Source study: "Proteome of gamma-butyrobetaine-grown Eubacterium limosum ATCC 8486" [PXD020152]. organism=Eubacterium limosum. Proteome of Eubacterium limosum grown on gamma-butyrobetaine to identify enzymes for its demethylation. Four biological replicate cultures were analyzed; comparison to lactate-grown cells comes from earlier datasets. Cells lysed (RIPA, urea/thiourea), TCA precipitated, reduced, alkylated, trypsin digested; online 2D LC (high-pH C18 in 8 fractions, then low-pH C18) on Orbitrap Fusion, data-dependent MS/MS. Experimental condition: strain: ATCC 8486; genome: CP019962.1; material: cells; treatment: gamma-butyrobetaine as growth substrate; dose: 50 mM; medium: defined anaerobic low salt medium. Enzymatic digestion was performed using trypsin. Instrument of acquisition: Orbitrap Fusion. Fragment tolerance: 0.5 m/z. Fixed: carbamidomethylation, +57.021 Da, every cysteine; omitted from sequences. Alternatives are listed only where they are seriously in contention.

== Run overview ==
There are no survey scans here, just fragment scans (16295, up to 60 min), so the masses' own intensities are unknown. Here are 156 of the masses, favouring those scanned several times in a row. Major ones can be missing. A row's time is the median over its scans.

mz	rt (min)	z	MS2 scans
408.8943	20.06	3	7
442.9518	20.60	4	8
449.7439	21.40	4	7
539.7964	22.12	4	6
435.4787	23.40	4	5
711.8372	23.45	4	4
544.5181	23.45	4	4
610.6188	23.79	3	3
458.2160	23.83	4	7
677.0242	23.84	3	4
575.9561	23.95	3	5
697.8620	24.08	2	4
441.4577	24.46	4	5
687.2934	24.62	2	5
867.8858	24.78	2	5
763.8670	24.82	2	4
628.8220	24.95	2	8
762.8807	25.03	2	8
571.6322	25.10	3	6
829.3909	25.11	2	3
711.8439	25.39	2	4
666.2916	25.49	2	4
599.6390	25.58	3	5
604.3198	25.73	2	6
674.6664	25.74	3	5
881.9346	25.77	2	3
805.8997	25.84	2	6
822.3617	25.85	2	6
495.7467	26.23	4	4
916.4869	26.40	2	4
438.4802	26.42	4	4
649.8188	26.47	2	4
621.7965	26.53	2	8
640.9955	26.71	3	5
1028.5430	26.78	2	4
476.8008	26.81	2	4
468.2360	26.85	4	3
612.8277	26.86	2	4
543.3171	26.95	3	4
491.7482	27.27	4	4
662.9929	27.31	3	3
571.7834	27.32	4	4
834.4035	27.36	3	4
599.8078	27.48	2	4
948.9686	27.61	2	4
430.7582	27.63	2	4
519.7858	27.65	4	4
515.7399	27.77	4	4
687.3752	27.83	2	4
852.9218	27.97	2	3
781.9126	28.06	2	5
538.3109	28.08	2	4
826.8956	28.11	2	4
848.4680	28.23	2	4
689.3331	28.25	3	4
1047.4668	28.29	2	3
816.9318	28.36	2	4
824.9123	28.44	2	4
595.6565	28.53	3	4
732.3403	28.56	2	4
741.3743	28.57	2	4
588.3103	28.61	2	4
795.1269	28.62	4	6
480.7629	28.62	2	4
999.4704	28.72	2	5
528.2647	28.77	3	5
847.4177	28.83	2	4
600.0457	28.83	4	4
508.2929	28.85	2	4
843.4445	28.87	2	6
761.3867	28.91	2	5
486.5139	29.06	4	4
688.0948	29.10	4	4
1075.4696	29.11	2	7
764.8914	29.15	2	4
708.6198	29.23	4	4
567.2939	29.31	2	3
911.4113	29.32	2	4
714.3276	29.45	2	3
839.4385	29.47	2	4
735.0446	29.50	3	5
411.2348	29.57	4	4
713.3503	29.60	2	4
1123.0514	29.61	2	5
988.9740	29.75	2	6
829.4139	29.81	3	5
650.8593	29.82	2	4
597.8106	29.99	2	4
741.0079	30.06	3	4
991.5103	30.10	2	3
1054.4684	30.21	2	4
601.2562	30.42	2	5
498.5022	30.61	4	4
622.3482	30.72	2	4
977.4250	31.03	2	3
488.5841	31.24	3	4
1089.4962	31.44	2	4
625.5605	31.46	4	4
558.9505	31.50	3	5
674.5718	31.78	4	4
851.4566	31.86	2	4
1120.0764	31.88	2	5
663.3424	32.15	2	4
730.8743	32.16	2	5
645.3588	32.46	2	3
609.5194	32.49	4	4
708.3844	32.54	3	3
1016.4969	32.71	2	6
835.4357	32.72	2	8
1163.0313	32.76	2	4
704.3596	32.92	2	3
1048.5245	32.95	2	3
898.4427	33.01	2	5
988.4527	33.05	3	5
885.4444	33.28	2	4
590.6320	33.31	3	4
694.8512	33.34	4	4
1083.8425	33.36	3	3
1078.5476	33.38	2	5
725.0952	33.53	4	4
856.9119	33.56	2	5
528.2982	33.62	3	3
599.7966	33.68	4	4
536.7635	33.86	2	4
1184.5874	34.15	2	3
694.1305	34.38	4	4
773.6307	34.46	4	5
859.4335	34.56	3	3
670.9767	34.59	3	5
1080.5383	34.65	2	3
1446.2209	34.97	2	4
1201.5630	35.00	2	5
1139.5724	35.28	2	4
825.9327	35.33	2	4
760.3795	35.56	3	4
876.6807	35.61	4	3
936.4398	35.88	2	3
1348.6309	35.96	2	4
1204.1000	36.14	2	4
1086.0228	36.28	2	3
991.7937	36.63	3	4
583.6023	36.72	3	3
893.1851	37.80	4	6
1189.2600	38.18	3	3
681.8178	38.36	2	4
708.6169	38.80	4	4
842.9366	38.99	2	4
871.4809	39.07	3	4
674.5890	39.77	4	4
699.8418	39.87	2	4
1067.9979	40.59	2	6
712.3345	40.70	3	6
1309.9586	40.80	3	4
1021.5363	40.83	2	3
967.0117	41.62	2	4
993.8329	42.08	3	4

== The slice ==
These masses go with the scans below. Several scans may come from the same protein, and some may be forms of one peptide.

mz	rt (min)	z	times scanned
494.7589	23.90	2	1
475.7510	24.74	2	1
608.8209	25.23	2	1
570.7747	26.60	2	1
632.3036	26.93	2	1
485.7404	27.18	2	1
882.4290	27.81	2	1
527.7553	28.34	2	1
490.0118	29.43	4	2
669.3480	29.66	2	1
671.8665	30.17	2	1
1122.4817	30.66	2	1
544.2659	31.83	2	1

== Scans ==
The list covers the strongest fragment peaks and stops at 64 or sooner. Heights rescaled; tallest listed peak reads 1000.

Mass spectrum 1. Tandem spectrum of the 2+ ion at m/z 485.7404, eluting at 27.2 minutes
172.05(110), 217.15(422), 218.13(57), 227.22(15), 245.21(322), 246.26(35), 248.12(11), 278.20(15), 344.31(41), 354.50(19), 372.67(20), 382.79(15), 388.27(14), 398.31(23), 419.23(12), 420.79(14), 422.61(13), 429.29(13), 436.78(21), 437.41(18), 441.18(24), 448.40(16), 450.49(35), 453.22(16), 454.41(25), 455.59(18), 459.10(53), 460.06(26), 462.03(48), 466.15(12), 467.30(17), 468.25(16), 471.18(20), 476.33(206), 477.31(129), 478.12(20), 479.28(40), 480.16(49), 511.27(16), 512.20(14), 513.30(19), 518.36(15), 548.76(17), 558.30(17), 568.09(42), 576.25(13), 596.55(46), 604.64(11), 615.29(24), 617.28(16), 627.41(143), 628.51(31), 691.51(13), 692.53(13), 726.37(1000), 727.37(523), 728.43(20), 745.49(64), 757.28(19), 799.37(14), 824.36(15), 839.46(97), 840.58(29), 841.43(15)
Peak assignments: y5 (627.41), y6 (726.37), y7 (839.46), b2 (245.21), b3 (344.31), b4 (459.10), a2 (217.15), precursor-H2O++ (476.33), y5 M+1 (628.51), y6 M+1 (727.37), y7 M+1 (840.58)
Assignment: MIVDAYMK
Confidence in the match: confident

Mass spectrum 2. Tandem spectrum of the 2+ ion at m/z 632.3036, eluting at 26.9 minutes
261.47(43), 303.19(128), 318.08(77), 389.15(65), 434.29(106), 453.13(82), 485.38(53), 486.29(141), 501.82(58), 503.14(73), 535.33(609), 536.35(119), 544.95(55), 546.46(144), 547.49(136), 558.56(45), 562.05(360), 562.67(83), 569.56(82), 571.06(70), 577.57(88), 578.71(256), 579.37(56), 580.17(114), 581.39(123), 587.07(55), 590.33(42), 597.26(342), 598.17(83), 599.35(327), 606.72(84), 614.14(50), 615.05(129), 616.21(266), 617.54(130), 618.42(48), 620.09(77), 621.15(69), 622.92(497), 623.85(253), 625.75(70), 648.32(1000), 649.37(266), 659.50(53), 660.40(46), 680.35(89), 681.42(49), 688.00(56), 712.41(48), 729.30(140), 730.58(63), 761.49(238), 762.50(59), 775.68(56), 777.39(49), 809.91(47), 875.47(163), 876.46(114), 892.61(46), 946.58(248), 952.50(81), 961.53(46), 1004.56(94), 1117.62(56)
Peak assignments: y3 (303.19), y4 (434.29), y5 (535.33), y6 (648.32), y7 (761.49), y8 (875.47), y9 (946.58), b3 (318.08), b4 (389.15), b5 (503.14), b6 (616.21), b7 (729.30), b9 (961.53), b5-NH3 (486.29), b7-NH3 (712.41), precursor-H2O++ (622.92), y5 M+1 (536.35), y6 M+1 (649.37), y7 M+1 (762.50), y8 M+1 (876.46)
Assignment: SN(+0.98)DANIITMGAR
Confidence in the match: probable

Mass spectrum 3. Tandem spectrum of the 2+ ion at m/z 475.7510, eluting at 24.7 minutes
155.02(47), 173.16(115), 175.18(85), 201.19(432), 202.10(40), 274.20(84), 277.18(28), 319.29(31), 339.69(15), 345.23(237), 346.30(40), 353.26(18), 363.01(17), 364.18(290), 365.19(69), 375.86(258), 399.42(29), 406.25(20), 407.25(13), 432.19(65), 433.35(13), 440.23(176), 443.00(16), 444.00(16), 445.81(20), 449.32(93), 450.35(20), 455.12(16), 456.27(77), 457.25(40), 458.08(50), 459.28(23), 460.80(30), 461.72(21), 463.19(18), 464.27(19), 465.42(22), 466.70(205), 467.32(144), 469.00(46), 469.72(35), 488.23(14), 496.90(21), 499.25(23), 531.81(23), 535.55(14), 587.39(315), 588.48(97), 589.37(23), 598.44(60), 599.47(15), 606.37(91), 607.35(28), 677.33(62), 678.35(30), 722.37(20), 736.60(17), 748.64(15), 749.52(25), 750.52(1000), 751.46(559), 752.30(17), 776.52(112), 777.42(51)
Peak assignments: y1 (175.18), y2 (274.20), y3 (345.23), y5 (587.39), y6 (750.52), y6++ (375.86), y7++ (440.23), b2 (201.19), b3 (364.18), b5 (606.37), b6 (677.33), b7 (776.52), y4-H2O (456.27), a2 (173.16), a4 (449.32), precursor-H2O++ (466.70), b3 M+1 (365.19), y5 M+1 (588.48), b5 M+1 (607.35), b6 M+1 (678.35), y6 M+1 (751.46), b7 M+1 (777.42)
Assignment: AEYLEAVR
Confidence in the match: confident

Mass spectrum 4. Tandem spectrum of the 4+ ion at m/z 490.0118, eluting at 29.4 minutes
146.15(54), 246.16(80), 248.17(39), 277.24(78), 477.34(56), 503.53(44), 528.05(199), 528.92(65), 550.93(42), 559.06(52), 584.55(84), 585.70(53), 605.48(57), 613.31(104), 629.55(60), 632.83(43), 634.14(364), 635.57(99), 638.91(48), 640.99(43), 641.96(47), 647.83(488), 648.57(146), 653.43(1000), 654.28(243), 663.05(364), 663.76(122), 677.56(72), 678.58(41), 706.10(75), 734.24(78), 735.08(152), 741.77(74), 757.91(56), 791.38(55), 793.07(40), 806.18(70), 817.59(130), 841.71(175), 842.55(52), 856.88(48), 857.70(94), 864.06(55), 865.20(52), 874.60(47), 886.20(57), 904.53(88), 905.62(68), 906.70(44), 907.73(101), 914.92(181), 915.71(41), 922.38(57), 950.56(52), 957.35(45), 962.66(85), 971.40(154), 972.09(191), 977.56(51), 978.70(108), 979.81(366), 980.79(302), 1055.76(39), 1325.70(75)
Peak assignments: -
Assignment: no peptide assigned

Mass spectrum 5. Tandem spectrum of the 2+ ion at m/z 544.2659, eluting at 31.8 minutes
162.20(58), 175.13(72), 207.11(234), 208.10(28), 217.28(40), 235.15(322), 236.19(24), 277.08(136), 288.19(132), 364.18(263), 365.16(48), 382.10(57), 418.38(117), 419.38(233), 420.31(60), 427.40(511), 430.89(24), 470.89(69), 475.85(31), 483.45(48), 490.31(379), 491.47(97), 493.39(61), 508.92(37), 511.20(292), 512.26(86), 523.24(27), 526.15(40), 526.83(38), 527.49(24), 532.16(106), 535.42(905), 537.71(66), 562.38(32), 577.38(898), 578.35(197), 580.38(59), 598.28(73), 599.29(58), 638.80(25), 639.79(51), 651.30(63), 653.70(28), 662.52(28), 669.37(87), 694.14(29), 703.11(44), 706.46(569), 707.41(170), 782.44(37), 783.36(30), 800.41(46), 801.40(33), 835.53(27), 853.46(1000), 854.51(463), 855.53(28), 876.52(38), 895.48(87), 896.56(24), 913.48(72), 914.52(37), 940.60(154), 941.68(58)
Peak assignments: y1 (175.13), y2 (288.19), y3 (419.38), y4 (490.31), y5 (577.38), y6 (706.46), y7 (853.46), y7++ (427.40), y8 (940.60), b2 (235.15), b4 (511.20), b5 (598.28), b6 (669.37), b7 (800.41), b8 (913.48), y7-H2O (835.53), y7-H2O++ (418.38), b2-H2O (217.28), b3-H2O (364.18), b5-H2O (580.38), b6-H2O (651.30), b7-H2O (782.44), b8-H2O (895.48), a2 (207.11), precursor-H2O++ (535.42), b3-H2O M+1 (365.16), y3 M+1 (420.31), y4 M+1 (491.47), b4 M+1 (512.26), y5 M+1 (578.35), y6 M+1 (707.41), y7 M+1 (854.51), b8-H2O M+1 (896.56), b8 M+1 (914.52), y8 M+1 (941.68)
Assignment: FSFESAMLR
Confidence in the match: confident

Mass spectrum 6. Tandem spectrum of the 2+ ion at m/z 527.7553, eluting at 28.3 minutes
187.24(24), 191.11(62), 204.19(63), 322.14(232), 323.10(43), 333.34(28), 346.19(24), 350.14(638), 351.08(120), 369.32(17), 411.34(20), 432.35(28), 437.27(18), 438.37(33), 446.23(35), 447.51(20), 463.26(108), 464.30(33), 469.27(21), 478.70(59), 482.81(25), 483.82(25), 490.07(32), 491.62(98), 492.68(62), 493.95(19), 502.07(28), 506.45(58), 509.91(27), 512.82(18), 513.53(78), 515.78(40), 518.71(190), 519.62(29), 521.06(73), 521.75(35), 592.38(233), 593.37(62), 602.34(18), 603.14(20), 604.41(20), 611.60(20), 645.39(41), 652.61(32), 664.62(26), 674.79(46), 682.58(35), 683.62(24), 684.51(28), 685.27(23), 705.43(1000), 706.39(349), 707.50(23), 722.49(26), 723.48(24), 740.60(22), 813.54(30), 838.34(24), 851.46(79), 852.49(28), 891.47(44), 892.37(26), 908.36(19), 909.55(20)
Peak assignments: y2 (204.19), y3 (333.34), y4 (432.35), y5 (592.38), y6 (705.43), y7 (891.47), b2 (350.14), b3 (463.26), b5 (722.49), b6 (851.46), b7 (908.36), y2-NH3 (187.24), a2 (322.14), precursor-H2O++ (518.71), b2 M+1 (351.08), b3 M+1 (464.30), y5 M+1 (593.37), y6 M+1 (706.39), b6 M+1 (852.49), y7 M+1 (892.37)
Assignment: YWICVEGK
Confidence in the match: confident

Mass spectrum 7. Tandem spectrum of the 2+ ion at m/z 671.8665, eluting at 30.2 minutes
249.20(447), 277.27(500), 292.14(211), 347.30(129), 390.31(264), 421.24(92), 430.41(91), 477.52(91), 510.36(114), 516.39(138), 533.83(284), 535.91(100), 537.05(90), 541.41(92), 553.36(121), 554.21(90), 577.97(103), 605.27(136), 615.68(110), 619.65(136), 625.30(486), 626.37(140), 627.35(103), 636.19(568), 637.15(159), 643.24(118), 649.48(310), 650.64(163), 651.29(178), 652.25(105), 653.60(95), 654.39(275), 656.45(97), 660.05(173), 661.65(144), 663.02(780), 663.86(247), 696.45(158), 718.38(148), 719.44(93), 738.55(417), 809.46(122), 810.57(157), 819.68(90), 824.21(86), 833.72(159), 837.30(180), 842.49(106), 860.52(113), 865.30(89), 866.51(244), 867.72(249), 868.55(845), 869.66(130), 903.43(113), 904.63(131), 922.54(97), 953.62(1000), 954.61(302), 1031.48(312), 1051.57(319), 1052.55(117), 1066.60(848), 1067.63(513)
Peak assignments: y3 (347.30), y4 (510.36), y5 (625.30), y6 (738.55), y7 (866.51), y8 (953.62), y9 (1066.60), y9++ (533.83), b2 (277.27), b3 (390.31), b6 (718.38), a2 (249.20), y8++ or b4 (477.52), precursor-H2O++ (663.02), y5 M+1 (626.37), y8 M+1 (954.61), y9 M+1 (1067.63)
Assignment: LYISQIDYTVK
Confidence in the match: confident

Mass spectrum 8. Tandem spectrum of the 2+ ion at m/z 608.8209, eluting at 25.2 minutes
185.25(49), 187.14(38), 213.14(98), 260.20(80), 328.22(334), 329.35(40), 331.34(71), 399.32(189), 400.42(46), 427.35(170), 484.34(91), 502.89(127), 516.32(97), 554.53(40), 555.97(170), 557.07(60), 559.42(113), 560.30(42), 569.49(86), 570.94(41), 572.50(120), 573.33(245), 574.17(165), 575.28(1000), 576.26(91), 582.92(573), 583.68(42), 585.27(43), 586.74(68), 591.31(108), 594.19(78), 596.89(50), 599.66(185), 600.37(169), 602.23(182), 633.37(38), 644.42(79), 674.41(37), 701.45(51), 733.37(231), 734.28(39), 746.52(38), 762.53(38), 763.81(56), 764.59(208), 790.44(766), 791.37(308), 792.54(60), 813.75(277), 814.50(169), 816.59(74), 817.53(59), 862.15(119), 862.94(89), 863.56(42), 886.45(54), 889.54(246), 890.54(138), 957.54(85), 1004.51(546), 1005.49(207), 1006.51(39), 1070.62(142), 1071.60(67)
Peak assignments: y2 (260.20), y3 (331.34), y6 (516.32), y7 (573.33), y8 (733.37), y9 (790.44), y10 (889.54), y11 (1004.51), y11++ (502.89), y12++ (559.42), b2 (213.14), b3 (328.22), b4 (427.35), b5 (484.34), b6 (644.42), b7 (701.45), b10 (886.45), b11 (957.54), b12 (1070.62), a2 (185.25), a4 (399.32), precursor-H2O++ (599.66), y8 M+1 (734.28), y9 M+1 (791.37), y10 M+1 (890.54), y11 M+1 (1005.49), b12 M+1 (1071.60)
Assignment: VLDVGCGGGAALK
Confidence in the match: confident

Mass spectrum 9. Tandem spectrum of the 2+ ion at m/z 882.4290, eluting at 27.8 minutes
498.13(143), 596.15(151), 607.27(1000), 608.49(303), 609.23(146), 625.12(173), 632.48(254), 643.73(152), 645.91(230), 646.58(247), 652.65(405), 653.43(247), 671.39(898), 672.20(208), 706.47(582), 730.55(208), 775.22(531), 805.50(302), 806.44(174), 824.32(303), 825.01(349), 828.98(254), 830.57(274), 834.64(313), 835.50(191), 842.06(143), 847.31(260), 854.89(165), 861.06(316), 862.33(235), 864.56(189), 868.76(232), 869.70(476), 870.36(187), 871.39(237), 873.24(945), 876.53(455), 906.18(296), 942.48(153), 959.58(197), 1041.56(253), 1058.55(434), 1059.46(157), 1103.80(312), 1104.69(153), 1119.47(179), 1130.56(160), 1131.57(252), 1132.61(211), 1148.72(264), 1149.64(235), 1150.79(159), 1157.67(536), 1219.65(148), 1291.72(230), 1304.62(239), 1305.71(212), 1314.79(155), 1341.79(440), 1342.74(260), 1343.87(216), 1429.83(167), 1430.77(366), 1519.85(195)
Peak assignments: y5 (607.27), y6 (706.47), y7 (805.50), y8 (876.53), y10 (1103.80), y12++ (652.65), y14 (1519.85), b7 (775.22), b9 (959.58), b10 (1058.55), b11 (1157.67), b8-H2O (870.36), b8-NH3 (871.39), b9-NH3 (942.48), b10-NH3 (1041.56), b13-NH3 (1314.79), precursor-H2O++ (873.24), y7 M+1 (806.44), b10 M+1 (1059.46), y10 M+1 (1104.69)
Assignment: IMTDEANIAVVSSEER
Confidence in the match: confident

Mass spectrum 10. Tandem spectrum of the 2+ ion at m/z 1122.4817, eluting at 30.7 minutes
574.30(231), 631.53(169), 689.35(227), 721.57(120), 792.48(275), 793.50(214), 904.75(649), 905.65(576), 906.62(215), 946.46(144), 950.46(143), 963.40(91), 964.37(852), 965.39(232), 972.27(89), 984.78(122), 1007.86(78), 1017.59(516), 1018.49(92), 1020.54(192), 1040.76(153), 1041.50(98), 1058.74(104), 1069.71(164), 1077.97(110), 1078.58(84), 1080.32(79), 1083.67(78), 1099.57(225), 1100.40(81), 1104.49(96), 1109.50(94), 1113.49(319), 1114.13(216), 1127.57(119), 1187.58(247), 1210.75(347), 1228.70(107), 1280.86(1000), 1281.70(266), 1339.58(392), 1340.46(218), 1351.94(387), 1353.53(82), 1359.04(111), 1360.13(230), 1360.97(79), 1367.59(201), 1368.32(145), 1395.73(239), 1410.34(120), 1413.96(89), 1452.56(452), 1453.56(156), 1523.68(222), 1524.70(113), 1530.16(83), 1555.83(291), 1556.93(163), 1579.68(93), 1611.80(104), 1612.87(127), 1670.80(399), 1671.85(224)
Peak assignments: y6 (721.57), y7 (792.48), y9 (1020.54), y11 (1280.86), y12 (1395.73), y13 (1555.83), y14 (1670.80), y15++ (904.75), b6 (689.35), b8 (964.37), b9 (1127.57), b11 (1339.58), b12 (1452.56), b13 (1523.68), b8-H2O (946.46), b9-H2O (1109.50), b5 or y5 (574.30), precursor-H2O++ (1113.49), b8 M+1 (965.39), y11 M+1 (1281.70), b11 M+1 (1340.46), b12 M+1 (1453.56), b13 M+1 (1524.70), y13 M+1 (1556.93), y14 M+1 (1671.85)
Assignment: YSADHDCDYPDIAFNLAEK
Confidence in the match: confident

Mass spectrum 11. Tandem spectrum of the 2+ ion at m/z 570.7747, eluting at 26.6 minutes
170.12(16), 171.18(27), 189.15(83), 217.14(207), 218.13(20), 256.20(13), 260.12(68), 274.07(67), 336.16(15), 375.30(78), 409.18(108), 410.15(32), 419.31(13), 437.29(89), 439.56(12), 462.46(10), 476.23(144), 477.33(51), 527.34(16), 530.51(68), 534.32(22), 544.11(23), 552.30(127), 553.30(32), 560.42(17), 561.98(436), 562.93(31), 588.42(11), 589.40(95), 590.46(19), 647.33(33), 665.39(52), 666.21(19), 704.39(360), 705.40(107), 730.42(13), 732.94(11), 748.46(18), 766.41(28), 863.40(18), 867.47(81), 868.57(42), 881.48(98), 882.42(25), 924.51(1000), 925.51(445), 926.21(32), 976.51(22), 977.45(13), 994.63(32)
Peak assignments: y2 (260.12), y3 (375.30), y4 (476.23), y5 (589.40), y6 (704.39), y7 (867.47), y8 (924.51), b2 (217.14), b3 (274.07), b4 (437.29), b5 (552.30), b6 (665.39), b7 (766.41), b8 (881.48), b9 (994.63), b5-H2O (534.32), b6-H2O (647.33), b9-H2O (976.51), a2 (189.15), a4 (409.18), precursor-H2O++ (561.98), y4 M+1 (477.33), b5 M+1 (553.30), y5 M+1 (590.46), b6 M+1 (666.21), y6 M+1 (705.40), y7 M+1 (868.57), b8 M+1 (882.42), y8 M+1 (925.51), b9-H2O M+1 (977.45)
Assignment: SEGYDITDLK
Confidence in the match: confident

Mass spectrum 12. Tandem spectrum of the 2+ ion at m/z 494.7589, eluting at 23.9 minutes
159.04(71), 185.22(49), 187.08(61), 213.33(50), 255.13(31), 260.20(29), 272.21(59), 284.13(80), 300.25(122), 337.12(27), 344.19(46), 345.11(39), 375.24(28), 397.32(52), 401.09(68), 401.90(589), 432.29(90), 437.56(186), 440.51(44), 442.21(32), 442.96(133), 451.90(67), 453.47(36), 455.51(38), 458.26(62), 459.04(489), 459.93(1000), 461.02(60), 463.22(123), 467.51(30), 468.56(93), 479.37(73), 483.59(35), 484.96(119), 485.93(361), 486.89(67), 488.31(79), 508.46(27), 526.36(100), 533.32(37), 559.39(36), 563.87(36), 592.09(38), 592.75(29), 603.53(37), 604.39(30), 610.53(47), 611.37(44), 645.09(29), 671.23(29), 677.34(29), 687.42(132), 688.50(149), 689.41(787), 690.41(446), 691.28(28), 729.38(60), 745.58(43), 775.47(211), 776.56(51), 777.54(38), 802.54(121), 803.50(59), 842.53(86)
Peak assignments: y2 (260.20), y3 (397.32), y4 (526.36), y5 (689.41), y6 (802.54), y6++ (401.90), y7++ (437.56), b2 (187.08), b3 (300.25), b4 (463.22), b6 (729.38), b7 (842.53), a3 (272.21), precursor-H2O++ (485.93), y5 M+1 (690.41), y6 M+1 (803.50)
Assignment: DAIYEHLK
Confidence in the match: confident

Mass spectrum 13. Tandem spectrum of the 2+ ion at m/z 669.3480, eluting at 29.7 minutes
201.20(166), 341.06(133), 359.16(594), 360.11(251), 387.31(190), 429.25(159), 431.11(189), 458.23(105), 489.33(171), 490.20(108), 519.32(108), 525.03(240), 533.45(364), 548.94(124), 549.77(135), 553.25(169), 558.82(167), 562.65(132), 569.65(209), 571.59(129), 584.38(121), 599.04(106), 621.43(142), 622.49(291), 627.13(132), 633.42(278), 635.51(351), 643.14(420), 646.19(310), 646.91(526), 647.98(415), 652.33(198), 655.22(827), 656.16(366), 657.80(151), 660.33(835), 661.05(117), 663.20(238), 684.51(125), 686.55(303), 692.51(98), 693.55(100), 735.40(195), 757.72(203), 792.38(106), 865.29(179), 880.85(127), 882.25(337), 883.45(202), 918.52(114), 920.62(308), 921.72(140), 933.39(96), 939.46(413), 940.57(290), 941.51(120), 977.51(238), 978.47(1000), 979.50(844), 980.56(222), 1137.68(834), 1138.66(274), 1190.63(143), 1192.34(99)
Peak assignments: y3 (387.31), y4 (458.23), y5 (571.59), y6 (686.55), y7 (757.72), y8 (920.62), y10 (1137.68), y10++ (569.65), b2 (201.20), b6 (652.33), b9-H2O (933.39), a5 (553.25), precursor-H2O++ (660.33), y8 M+1 (921.72), y10 M+1 (1138.66)
Assignment: TVGCYADIAVIR
Confidence in the match: confident

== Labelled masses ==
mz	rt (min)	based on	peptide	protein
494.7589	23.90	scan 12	DAIYEHLK	Ribose-5-phosphate isomerase (A0AAC9QRL3)
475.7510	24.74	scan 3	AEYLEAVR	UPF0291 protein PTZ04_11980 (A0ABT5UPU0)
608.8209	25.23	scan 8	VLDVGCGGGAALK	UPF0291 protein PTZ04_11980 (A0ABT5UPU0)
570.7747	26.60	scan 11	SEGYDITDLK	Ribose-5-phosphate isomerase (A0AAC9QRL3)
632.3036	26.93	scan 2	SN(+0.98)DANIITMGAR	Ribose-5-phosphate isomerase (A0AAC9QRL3)
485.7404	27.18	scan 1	MIVDAYMK	Ribose-5-phosphate isomerase (A0AAC9QRL3)
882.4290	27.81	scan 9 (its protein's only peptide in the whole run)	IMTDEANIAVVSSEER	Cytoplasmic protein (A0AAC9W441) (rests on one peptide)
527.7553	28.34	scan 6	YWICVEGK	UPF0291 protein PTZ04_11980 (A0ABT5UPU0)
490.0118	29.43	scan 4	no label	-
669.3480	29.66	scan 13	TVGCYADIAVIR	pyrB
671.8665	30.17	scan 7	LYISQIDYTVK	DUF5067 domain-containing protein (A0AAC9QWE8)
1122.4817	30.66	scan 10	YSADHDCDYPDIAFNLAEK	Ribose-5-phosphate isomerase (A0AAC9QRL3)
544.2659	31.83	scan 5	FSFESAMLR	pyrB

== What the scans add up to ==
- Scans 1, 2, 10, 11 and 12: 5 peptides of Ribose-5-phosphate isomerase (B2M23_01950, A0AAC9QRL3). These scans cover residues 16-52, 98-109 and 118-125 of its 149 residues.
- Scans 3, 6 and 8: 3 peptides of UPF0291 protein PTZ04_11980 (PTZ04_11980, A0ABT5UPU0). These scans cover residues 35-42, 137-149 and 289-296 of its 297 residues.
- Scans 5 and 13: 2 peptides of Aspartate carbamoyltransferase (pyrB, A0AAC9W2I9). These scans cover residues 57-65 and 93-104 of its 308 residues.